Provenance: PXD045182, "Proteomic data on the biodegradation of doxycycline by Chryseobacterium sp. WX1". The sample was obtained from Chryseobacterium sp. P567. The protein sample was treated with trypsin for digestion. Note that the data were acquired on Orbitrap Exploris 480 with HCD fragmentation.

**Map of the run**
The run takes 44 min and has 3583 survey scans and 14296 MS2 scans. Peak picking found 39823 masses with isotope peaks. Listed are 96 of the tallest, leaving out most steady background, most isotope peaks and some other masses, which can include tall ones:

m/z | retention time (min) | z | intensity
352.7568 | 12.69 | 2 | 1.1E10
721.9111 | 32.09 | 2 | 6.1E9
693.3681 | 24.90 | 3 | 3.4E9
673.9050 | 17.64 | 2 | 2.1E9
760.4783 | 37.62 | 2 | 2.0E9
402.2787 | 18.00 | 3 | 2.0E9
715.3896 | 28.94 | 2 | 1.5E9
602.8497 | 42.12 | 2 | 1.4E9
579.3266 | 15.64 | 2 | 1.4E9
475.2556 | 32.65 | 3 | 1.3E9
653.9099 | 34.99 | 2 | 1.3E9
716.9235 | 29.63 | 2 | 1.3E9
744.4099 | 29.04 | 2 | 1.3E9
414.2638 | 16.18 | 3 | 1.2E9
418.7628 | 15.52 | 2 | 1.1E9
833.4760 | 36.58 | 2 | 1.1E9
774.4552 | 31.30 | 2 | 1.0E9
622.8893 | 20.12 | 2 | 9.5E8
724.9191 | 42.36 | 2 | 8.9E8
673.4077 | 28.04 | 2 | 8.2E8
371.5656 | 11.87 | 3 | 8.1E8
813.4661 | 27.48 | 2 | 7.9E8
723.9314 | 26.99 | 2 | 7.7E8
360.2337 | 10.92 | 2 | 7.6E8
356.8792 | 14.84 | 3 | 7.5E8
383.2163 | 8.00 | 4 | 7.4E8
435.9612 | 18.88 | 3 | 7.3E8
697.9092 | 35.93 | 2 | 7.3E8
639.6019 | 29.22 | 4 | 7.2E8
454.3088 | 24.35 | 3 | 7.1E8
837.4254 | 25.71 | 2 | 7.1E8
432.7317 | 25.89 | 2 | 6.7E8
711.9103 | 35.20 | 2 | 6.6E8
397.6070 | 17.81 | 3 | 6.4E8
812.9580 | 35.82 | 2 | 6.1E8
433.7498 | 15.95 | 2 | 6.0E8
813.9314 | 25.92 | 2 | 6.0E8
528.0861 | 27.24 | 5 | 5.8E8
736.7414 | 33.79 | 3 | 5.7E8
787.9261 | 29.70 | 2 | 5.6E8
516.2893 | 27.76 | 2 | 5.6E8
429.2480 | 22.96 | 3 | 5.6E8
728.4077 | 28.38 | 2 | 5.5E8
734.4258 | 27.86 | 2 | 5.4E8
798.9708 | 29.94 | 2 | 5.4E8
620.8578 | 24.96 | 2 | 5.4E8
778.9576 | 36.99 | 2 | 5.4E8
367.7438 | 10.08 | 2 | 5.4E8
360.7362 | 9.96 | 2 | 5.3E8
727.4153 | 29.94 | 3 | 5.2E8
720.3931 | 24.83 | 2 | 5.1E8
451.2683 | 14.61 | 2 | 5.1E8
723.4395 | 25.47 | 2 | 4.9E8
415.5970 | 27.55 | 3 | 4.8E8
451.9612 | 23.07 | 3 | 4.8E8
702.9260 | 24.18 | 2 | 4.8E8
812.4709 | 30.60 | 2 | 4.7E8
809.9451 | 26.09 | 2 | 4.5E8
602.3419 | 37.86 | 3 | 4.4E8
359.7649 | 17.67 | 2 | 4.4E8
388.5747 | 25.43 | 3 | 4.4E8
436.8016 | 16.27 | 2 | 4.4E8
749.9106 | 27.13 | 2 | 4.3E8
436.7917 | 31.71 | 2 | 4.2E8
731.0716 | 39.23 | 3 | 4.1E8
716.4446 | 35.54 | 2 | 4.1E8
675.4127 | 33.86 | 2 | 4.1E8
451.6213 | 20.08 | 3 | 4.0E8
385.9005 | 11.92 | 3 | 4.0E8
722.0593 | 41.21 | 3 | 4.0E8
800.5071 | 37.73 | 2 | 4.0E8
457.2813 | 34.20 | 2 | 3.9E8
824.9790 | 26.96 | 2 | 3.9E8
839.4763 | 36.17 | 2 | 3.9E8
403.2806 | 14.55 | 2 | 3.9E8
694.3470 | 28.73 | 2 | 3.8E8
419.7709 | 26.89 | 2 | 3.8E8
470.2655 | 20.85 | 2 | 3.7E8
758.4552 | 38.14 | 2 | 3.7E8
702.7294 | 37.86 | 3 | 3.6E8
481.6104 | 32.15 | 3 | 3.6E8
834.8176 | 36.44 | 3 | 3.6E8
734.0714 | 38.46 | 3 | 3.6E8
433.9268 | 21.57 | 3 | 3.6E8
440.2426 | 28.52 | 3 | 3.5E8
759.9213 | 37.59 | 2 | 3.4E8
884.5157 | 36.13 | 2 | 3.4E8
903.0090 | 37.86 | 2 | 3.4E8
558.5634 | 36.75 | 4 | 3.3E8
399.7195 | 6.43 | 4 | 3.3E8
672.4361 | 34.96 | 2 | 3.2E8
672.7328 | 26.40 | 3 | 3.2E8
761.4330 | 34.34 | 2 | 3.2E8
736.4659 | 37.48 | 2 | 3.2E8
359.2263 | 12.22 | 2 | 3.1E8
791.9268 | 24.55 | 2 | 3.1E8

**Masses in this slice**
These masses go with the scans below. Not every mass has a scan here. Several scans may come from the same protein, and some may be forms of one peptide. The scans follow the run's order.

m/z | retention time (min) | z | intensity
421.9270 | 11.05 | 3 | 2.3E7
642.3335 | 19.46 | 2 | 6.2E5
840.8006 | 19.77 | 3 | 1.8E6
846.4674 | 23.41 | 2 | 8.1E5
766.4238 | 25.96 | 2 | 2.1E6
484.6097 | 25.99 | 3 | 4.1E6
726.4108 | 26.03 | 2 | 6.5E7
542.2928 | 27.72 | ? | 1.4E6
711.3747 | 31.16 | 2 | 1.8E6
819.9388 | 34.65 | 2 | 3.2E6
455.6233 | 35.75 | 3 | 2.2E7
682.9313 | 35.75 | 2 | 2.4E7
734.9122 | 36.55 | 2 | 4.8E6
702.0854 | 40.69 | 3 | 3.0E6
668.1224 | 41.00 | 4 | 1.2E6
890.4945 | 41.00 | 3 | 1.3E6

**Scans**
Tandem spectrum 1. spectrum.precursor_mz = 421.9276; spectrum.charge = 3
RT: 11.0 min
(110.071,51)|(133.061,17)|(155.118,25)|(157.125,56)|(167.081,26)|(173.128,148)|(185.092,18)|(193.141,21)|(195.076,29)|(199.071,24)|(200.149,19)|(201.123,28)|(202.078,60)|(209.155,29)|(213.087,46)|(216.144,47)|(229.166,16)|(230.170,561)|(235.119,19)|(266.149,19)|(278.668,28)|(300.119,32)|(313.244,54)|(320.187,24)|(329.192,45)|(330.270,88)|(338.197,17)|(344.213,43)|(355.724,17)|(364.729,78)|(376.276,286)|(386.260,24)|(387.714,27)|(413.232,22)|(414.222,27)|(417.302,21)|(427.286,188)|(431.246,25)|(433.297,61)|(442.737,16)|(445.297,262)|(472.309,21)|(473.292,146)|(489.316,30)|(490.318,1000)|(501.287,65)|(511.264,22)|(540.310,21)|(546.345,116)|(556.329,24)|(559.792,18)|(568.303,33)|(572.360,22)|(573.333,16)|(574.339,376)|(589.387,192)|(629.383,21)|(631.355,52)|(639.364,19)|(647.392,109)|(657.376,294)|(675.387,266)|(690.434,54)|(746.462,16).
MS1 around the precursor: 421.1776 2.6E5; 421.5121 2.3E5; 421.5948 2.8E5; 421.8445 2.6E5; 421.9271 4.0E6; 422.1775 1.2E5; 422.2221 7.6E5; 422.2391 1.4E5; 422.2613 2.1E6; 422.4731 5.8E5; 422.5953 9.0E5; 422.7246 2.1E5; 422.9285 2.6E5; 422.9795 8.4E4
Candidate peptides:
#1 K[TMT6plex]SETVNK[TMT6plex] - 0.70
#2 [TMT6plex]-KSETVNK[TMT6plex] - 0.15
The site of the modification is ambiguous.
From: Periplasmic chaperone PpiD (EU348_13335, A0A411DP82, Chryseobacterium indologenes)
Ions assigned (first sequence):
173.128: internal TV-CO
201.123: internal TV
230.170: whole tag
278.668: b3-H2O++
329.192: b4-H2O++
330.270: a1
338.197: b4++
376.276: y1
417.302: a2
427.286: b2-H2O
445.297: b2
472.309: y2-H2O
473.292: y2-NH3
490.318: y2
546.345: a3
556.329: b3-H2O
572.360: y3-NH3
574.339: b3
589.387: y3
647.392: a4
657.376: b4-H2O
675.387: b4
690.434: y4

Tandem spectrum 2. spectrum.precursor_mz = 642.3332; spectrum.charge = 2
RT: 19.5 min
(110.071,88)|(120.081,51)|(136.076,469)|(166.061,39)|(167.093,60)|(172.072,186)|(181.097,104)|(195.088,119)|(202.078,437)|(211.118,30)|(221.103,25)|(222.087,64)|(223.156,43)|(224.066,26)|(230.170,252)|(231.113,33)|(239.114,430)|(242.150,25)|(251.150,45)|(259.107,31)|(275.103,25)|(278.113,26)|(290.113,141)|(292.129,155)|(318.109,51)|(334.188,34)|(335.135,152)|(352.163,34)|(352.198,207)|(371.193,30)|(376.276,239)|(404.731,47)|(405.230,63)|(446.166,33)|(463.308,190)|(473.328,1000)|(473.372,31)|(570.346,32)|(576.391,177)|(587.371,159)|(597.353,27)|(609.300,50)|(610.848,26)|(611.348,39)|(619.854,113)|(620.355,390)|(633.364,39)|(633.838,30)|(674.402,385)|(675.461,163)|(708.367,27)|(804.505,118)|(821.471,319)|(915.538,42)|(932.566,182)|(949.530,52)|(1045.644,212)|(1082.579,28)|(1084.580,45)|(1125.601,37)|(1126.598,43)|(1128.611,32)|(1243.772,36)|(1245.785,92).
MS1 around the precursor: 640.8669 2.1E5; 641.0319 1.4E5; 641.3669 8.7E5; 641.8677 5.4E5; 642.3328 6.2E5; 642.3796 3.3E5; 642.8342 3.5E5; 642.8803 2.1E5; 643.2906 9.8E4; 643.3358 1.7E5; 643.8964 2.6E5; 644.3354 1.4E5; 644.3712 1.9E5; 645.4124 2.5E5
Candidate peptides:
#1 GNYQFSNPK[TMT6plex] - 0.99
From: Periplasmic chaperone PpiD (EU348_13335, A0A411DP82, Chryseobacterium indologenes)
Ions assigned:
120.081: imm(F)
136.076: imm(Y)
172.072: b2
230.170: whole tag
318.109: b3-NH3
335.135: b3
376.276: y1
446.166: b4-NH3
473.328: y2
570.346: y3-NH3
587.371: y3
674.402: y4
821.471: y5
949.530: y6

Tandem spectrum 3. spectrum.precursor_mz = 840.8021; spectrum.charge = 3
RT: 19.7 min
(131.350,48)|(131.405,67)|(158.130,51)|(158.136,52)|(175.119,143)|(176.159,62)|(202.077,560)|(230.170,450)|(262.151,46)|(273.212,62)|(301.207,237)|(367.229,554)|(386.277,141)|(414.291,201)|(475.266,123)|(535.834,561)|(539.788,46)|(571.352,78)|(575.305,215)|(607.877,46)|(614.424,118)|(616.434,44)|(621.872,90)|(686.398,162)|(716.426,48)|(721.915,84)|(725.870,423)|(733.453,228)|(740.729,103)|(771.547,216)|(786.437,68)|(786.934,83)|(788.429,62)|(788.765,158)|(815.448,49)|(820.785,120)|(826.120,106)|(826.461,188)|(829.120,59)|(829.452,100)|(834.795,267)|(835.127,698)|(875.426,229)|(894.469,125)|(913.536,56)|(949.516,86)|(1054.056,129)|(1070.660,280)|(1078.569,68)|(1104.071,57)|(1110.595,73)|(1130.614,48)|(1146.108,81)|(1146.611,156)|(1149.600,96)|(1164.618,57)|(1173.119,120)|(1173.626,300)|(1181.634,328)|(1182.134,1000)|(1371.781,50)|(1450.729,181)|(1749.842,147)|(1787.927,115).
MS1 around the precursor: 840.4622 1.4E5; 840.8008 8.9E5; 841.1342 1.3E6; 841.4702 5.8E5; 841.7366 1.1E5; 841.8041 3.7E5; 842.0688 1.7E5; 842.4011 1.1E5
Candidate peptides:
#1 [TMT6plex]-AIK[TMT6plex]PSDATEAETDK[TMT6plex]NSR - 0.99
From: Periplasmic chaperone PpiD (EU348_13335, A0A411DP82, Chryseobacterium indologenes)
Ions assigned:
175.119: y1
230.170: whole tag
262.151: y2
273.212: a1
301.207: b1
367.229: y4++
386.277: b3++
414.291: b2
475.266: y6++
535.834: b6++
539.788: y7++
571.352: b7++
575.305: y8++
621.872: b8++
686.398: b9++
716.426: y4-NH3
721.915: b10++
725.870: y11++
733.453: y4
740.729: y16+++
771.547: b3
786.437: b11++
786.934: b11++ isotope
834.795: precursor-H2O+++
835.127: precursor-NH3+++
875.426: y14++
894.469: b13++
949.516: y6
1054.056: y15++
1070.660: b6
1078.569: y7
1110.595: y16++
1149.600: y8
1371.781: b9
1450.729: y11
1749.842: y14
1787.927: b13

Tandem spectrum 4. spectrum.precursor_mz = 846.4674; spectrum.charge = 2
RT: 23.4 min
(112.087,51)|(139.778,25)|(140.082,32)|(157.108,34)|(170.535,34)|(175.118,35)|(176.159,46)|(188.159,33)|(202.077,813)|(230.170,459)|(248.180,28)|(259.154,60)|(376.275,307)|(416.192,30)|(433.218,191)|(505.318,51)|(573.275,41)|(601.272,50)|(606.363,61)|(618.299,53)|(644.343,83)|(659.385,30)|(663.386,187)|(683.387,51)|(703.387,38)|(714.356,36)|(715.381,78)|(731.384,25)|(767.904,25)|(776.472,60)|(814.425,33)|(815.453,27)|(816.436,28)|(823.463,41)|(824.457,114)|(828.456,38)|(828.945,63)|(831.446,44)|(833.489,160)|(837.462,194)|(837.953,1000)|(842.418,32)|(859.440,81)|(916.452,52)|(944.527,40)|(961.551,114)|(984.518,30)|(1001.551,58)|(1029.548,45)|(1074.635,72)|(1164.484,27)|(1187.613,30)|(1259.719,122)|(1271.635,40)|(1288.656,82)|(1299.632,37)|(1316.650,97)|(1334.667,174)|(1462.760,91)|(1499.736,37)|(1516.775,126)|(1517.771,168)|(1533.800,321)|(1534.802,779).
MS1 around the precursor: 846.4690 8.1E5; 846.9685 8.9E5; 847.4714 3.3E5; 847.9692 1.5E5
Candidate peptides:
#1 RFEGQLQGLGTEK[TMT6plex] - 0.99
From: Periplasmic chaperone PpiD (EU348_13335, A0A411DP82, Chryseobacterium indologenes)
Ions assigned:
112.087: imm(R-NH3)
230.170: whole tag
376.275: y1
416.192: b3-NH3
433.218: b3
505.318: y2
601.272: b5-NH3
606.363: y3
618.299: b5
663.386: y4
703.387: a6
714.356: b6-NH3
731.384: b6
776.472: y5
831.446: a7
833.489: y6
837.462: precursor-H2O++
837.953: precursor-NH3++
842.418: b7-NH3
859.440: b7
944.527: y7-NH3
961.551: y7
1001.551: a9
1029.548: b9
1074.635: y8
1187.613: b11
1259.719: y10
1288.656: a12
1299.632: b12-NH3
1316.650: b12

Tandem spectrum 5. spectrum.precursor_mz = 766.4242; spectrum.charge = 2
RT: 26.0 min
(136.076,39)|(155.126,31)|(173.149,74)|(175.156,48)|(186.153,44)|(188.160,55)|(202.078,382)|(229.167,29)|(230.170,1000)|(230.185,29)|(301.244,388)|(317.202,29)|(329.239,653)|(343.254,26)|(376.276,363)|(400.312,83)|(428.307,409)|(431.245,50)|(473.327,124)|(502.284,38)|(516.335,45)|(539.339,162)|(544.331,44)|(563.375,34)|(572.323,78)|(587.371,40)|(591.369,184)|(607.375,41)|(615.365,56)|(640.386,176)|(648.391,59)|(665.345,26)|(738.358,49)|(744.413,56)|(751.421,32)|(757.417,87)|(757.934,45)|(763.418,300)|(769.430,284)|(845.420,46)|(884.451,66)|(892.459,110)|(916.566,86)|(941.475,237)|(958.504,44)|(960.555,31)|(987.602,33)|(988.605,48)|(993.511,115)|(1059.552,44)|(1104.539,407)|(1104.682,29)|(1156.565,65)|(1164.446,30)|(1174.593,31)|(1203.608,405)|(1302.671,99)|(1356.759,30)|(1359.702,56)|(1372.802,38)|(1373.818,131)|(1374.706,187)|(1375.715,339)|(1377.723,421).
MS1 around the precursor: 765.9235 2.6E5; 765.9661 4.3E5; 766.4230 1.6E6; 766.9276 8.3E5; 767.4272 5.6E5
Candidate peptides:
#1 [TMT6plex]-VVYGDETYK[TMT6plex] - 0.99
From: Amidohydrolase (EU348_06730, A0A411DKM5, Chryseobacterium indologenes)
Ions assigned:
136.076: imm(Y)
230.170: whole tag
301.244: a1
329.239: b1
376.276: y1
400.312: a2
428.307: b2
539.339: y2
563.375: a3
591.369: b3
640.386: y3
648.391: b4
751.421: y4-H2O
757.417: precursor-H2O++
763.418: b5
769.430: y4
884.451: y5
892.459: b6
941.475: y6
993.511: b7
1104.539: y7
1156.565: b8
1203.608: y8

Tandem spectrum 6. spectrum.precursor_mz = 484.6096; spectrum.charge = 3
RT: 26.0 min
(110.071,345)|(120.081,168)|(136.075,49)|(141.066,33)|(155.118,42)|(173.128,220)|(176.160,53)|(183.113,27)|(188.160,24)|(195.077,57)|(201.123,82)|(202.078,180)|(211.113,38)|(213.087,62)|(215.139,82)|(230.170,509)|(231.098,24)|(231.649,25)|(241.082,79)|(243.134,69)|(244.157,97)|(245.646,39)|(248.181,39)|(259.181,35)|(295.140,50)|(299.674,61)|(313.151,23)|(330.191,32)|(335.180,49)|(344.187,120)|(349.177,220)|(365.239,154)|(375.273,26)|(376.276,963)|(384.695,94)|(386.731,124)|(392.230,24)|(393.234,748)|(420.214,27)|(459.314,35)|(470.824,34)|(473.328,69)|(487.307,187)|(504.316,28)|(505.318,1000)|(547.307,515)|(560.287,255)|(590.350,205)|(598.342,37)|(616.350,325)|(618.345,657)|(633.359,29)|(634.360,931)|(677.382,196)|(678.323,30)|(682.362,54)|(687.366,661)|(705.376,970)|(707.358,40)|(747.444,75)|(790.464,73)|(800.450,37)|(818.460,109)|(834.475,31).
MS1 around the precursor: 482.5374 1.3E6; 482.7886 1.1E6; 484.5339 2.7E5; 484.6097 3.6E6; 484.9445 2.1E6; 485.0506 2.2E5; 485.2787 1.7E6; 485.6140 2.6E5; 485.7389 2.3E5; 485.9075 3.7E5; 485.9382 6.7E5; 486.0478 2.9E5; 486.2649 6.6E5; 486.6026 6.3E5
Candidate peptides:
#1 [TMT6plex]-YPGASLEEK[TMT6plex] - 0.98
From: Efflux RND transporter periplasmic adaptor subunit (EU348_06045, A0A411DK79, Chryseobacterium indologenes)
Ions assigned:
136.075: imm(Y)
173.128: internal SL-CO
183.113: internal SL-H2O
201.123: internal SL
215.139: internal LE-CO
230.170: whole tag
243.134: internal LE
244.157: y2-H2O++
313.151: internal PGAS
365.239: a1
376.276: y1
393.234: b1
487.307: y2-H2O
505.318: y2
547.307: b3
590.350: a4
616.350: y3-H2O
618.345: b4
634.360: y3
677.382: a5
687.366: b5-H2O
705.376: b5
747.444: y4
790.464: a6
800.450: b6-H2O
818.460: b6
834.475: y5

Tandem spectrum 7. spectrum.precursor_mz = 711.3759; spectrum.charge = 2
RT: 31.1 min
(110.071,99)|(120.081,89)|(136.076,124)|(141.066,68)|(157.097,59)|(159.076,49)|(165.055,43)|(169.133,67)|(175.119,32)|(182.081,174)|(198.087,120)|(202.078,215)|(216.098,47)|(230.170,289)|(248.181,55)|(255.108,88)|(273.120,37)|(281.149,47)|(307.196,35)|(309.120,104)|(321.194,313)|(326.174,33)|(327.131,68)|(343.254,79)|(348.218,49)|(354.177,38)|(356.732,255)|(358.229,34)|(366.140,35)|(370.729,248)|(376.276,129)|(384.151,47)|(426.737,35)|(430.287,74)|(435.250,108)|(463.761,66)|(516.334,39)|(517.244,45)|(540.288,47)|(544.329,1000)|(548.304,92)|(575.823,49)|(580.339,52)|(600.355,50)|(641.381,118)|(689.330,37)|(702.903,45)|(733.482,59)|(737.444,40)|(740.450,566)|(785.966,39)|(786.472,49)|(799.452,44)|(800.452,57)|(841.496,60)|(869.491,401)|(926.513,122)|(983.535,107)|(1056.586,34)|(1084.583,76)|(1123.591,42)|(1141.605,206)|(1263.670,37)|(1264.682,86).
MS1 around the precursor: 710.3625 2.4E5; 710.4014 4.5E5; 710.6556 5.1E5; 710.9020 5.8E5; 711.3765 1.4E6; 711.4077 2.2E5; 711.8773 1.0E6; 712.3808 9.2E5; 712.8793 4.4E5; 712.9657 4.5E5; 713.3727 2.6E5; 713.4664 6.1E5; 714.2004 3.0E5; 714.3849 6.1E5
Candidate peptides:
#1 [TMT6plex]-LSNPVEGGTGVY - 0.99
From: Periplasmic chaperone PpiD (EU348_13335, A0A411DP82, Chryseobacterium indologenes)
Ions assigned:
136.076: imm(Y)
141.066: internal GT-H2O
157.097: internal GV
159.076: internal GT
182.081: y1
198.087: internal GGT-H2O
216.098: internal GGT
230.170: whole tag
273.120: internal GGTG
281.149: y2
343.254: b1
430.287: b2
516.334: a3
544.329: b3
641.381: b4
740.450: b5
841.496: a6
869.491: b6
926.513: b7
983.535: b8
1056.586: a9
1084.583: b9
1123.591: b10-H2O
1141.605: b10

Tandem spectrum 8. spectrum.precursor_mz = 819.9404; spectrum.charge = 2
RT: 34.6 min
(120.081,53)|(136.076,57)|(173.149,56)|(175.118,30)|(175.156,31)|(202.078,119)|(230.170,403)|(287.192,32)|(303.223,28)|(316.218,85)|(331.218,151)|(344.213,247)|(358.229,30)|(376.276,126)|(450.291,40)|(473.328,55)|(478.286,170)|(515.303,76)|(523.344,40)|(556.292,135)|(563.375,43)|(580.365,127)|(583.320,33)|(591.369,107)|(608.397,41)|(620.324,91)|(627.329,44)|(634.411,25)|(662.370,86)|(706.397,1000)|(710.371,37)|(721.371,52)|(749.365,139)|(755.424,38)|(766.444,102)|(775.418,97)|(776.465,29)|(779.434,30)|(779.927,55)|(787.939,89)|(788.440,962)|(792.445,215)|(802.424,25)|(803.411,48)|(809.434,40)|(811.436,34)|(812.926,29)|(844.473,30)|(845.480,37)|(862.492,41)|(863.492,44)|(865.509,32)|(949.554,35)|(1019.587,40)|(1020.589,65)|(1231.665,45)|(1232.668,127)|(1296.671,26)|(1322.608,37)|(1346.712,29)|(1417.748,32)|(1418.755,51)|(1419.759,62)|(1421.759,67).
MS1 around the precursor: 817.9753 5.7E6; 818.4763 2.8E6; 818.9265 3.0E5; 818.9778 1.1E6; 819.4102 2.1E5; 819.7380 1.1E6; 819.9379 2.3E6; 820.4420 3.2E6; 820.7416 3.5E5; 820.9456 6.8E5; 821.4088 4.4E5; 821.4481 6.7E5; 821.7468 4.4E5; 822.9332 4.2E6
Candidate peptides:
#1 [TMT6plex]-NPDAM[Oxidation]VWGFK[TMT6plex] - 0.99
From: DUF5074 domain-containing protein (EU348_12560, A0A411DNU2, Chryseobacterium indologenes)
Ions assigned:
120.081: imm(F)
230.170: whole tag
316.218: a1
344.213: b1
376.276: y1
523.344: y2
556.292: b3
580.365: y3
627.329: b4
710.371: b5-CH4SO
766.444: y4
787.939: precursor-CH4SO++
809.434: b6-CH4SO
865.509: y5
1019.587: y7-CH4SO
1231.665: y9-CH4SO

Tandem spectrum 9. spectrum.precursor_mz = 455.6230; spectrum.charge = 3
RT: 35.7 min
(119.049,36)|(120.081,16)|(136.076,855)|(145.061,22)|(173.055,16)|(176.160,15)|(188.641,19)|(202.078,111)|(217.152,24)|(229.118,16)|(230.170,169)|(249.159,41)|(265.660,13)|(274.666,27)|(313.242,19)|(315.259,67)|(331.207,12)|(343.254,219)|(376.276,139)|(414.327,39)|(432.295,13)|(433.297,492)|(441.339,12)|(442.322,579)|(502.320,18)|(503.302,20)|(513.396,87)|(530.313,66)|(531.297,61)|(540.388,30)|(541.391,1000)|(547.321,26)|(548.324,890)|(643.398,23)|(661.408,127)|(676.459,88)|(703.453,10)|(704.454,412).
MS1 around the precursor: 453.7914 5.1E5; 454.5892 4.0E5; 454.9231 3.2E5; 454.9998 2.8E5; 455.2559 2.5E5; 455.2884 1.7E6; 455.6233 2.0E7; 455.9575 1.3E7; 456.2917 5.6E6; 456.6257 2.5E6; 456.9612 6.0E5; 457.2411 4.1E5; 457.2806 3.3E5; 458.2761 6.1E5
Candidate peptides:
#1 [TMT6plex]-IVVYLN[Deamidated]GK[TMT6plex] - 0.99
From: Periplasmic chaperone PpiD (EU348_13335, A0A411DP82, Chryseobacterium indologenes)
Ions assigned:
136.076: imm(Y)
145.061: internal N[Deamidated]G-CO
173.055: internal N[Deamidated]G
188.641: y1++
217.152: y2++
229.118: internal LN[Deamidated]
230.170: whole tag
274.666: y3++
315.259: a1
331.207: y4++
343.254: b1
376.276: y1
414.327: a2
433.297: y2
442.322: b2
513.396: a3
530.313: y3-H2O
531.297: y3-NH3
541.391: b3
548.324: y3
643.398: y4-H2O
661.408: y4
676.459: a4
704.454: b4

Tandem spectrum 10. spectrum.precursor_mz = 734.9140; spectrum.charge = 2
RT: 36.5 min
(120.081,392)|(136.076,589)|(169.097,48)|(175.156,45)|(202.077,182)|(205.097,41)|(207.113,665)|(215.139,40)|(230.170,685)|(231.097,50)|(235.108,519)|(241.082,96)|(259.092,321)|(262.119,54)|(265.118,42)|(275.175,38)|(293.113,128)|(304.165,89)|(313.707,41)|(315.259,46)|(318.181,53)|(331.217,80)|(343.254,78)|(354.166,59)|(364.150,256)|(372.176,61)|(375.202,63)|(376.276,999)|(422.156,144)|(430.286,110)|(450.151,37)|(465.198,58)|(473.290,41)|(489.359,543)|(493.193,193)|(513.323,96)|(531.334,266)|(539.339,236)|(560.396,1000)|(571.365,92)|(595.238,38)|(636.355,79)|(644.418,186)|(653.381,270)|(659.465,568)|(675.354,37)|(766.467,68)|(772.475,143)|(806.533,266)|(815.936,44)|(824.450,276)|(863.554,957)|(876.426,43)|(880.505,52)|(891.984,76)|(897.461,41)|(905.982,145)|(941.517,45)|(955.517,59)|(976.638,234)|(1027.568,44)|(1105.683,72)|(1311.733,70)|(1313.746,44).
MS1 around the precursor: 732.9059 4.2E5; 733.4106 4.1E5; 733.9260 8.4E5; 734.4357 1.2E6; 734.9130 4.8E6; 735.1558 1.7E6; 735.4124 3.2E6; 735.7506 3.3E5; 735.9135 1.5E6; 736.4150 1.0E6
Candidate peptides:
#1 AYEEIGFVALK[TMT6plex] - 0.99
From: Isopenicillin N synthase family oxygenase (EU348_13825, A0A411DPB5, Chryseobacterium indologenes)
Ions assigned:
120.081: imm(F)
136.076: imm(Y)
205.097: internal GF
207.113: a2
230.170: whole tag
231.097: internal EE-CO
235.108: b2
241.082: internal EE-H2O
259.092: internal EE
265.118: internal YE-CO
293.113: internal YE
304.165: internal GFV
318.181: internal IGF
354.166: internal EEI-H2O
364.150: b3
372.176: internal EEI
375.202: internal GFVA
376.276: y1
422.156: internal YEE
465.198: a4
489.359: y2
493.193: b4
560.396: y3
659.465: y4
806.533: y5
863.554: y6
976.638: y7
1105.683: y8

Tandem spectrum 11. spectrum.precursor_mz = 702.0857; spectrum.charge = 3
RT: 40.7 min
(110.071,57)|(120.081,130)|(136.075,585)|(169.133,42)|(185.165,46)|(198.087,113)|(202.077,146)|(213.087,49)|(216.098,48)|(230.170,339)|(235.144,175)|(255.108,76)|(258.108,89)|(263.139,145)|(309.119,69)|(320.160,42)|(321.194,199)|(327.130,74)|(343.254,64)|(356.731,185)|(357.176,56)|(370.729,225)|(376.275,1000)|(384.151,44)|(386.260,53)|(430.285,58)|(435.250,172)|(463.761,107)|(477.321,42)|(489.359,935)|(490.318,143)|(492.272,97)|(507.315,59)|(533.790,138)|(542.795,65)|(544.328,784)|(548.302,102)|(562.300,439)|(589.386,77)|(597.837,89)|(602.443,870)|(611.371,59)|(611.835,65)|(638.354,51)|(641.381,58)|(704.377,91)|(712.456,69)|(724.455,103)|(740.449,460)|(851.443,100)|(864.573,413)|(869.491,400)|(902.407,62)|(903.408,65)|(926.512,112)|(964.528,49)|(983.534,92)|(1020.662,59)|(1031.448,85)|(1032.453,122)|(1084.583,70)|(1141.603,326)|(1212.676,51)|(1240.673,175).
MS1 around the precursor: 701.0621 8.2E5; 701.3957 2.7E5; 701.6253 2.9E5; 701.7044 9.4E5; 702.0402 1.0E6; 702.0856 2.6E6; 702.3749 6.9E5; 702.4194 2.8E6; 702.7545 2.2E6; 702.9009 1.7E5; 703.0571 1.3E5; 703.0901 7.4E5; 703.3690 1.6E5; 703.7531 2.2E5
Against scan 7, this peptide measures about 682.50 Da heavier. The peaks in common include that scan's b3, b4, b5, b6, b7, b8, b9 and b10. Moved by the same mass: that scan's y1 to 864.573 (y5 here).
Candidate peptides:
#1 [TMT6plex]-LSNPVEGGTGVYVLIK[TMT6plex] - 0.99
From: Periplasmic chaperone PpiD (EU348_13335, A0A411DP82, Chryseobacterium indologenes)
Ions assigned:
136.075: imm(Y)
198.087: internal GGT-H2O
216.098: internal GGT
230.170: whole tag
235.144: internal VY-CO
263.139: internal VY
320.160: internal GVY
343.254: b1
376.275: y1
430.285: b2
489.359: y2
544.328: b3
602.443: y3
641.381: b4
712.456: a5
740.449: b5
864.573: y5
869.491: b6
926.512: b7
983.534: b8
1020.662: y7
1084.583: b9
1141.603: b10
1212.676: a11
1240.673: b11

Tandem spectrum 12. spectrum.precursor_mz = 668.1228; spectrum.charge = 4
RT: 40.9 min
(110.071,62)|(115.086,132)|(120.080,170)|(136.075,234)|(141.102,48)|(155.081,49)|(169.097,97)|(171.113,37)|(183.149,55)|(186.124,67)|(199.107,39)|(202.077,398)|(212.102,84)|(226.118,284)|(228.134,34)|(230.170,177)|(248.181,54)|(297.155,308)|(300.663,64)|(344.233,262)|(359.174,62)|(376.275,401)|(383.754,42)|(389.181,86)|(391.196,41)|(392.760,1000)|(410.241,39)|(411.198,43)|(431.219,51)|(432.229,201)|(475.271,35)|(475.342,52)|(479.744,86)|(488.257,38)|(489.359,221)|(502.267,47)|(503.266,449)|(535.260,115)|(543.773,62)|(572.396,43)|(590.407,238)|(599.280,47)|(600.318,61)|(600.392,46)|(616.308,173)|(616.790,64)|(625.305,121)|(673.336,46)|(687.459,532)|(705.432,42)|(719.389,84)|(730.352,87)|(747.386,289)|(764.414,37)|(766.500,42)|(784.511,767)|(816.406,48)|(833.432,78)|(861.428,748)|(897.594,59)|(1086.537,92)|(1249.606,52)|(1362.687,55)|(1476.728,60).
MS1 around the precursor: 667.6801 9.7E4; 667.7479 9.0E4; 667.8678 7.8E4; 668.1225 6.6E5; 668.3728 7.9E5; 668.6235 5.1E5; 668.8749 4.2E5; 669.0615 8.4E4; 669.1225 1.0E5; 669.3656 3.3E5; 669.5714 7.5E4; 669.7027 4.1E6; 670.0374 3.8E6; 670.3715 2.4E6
Candidate peptides:
#1 [TMT6plex]-SDAPFNPQYLNPAQLPPTIK[TMT6plex] - 0.99
From: Periplasmic chaperone PpiD (EU348_13335, A0A411DP82, Chryseobacterium indologenes)
Ions assigned:
120.080: imm(F)
136.075: imm(Y)
141.102: internal AP-CO
169.097: internal AP
171.113: internal PT-CO
199.107: internal PT
212.102: internal NP
226.118: internal PQ
228.134: internal LN
230.170: whole tag
297.155: internal PAQ
344.233: y4++
376.275: y1
383.754: y5-H2O++
389.181: internal PQY
391.196: internal YLN
392.760: y5++
410.241: internal PAQL
411.198: internal NPAQ
432.229: b2
475.271: a3
489.359: y2
502.267: internal PQYL
503.266: b3
572.396: y3-H2O
590.407: y3
600.318: b4
616.308: internal PQYLN
687.459: y4
719.389: a5
747.386: b5
766.500: y5-H2O
784.511: y5
833.432: a6
861.428: b6
897.594: y6
1086.537: b8
1249.606: b9
1362.687: b10
1476.728: b11

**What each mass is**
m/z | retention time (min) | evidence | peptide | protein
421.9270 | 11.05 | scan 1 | K[TMT6plex]SETVNK[TMT6plex] (site uncertain) | Periplasmic chaperone PpiD (A0A411DP82)
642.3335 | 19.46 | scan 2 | GNYQFSNPK[TMT6plex] | Periplasmic chaperone PpiD (A0A411DP82)
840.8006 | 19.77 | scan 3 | [TMT6plex]-AIK[TMT6plex]PSDATEAETDK[TMT6plex]NSR | Periplasmic chaperone PpiD (A0A411DP82)
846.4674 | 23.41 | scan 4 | RFEGQLQGLGTEK[TMT6plex] | Periplasmic chaperone PpiD (A0A411DP82)
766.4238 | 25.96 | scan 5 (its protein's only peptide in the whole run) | [TMT6plex]-VVYGDETYK[TMT6plex] | Amidohydrolase (A0A411DKM5) (rests on one peptide)
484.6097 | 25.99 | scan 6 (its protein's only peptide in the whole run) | [TMT6plex]-YPGASLEEK[TMT6plex] | Efflux RND transporter periplasmic adaptor subunit (A0A411DK79) (rests on one peptide)
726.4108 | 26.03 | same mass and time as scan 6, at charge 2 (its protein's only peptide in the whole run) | [TMT6plex]-YPGASLEEK[TMT6plex] | Efflux RND transporter periplasmic adaptor subunit (A0A411DK79) (rests on one peptide)
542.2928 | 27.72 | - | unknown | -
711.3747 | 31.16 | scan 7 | [TMT6plex]-LSNPVEGGTGVY | Periplasmic chaperone PpiD (A0A411DP82)
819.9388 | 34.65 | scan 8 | [TMT6plex]-NPDAM[Oxidation]VWGFK[TMT6plex] | DUF5074 domain-containing protein (A0A411DNU2)
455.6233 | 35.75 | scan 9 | [TMT6plex]-IVVYLN[Deamidated]GK[TMT6plex] | Periplasmic chaperone PpiD (A0A411DP82)
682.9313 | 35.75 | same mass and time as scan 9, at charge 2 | [TMT6plex]-IVVYLN[Deamidated]GK[TMT6plex] | Periplasmic chaperone PpiD (A0A411DP82)
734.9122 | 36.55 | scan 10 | AYEEIGFVALK[TMT6plex] | Isopenicillin N synthase family oxygenase (A0A411DPB5)
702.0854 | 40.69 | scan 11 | [TMT6plex]-LSNPVEGGTGVYVLIK[TMT6plex] | Periplasmic chaperone PpiD (A0A411DP82)
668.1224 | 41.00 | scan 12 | [TMT6plex]-SDAPFNPQYLNPAQLPPTIK[TMT6plex] | Periplasmic chaperone PpiD (A0A411DP82)
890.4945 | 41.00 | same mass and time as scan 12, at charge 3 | [TMT6plex]-SDAPFNPQYLNPAQLPPTIK[TMT6plex] | Periplasmic chaperone PpiD (A0A411DP82)

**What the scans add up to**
- Scans 1, 2, 3, 4, 7, 9, 11 and 12: 8 peptides of Periplasmic chaperone PpiD (EU348_13335, A0A411DP82, Chryseobacterium indologenes). These scans cover residues 291-310, 464-480, 501-509, 513-525, 555-562 and 645-667 of its 717 residues.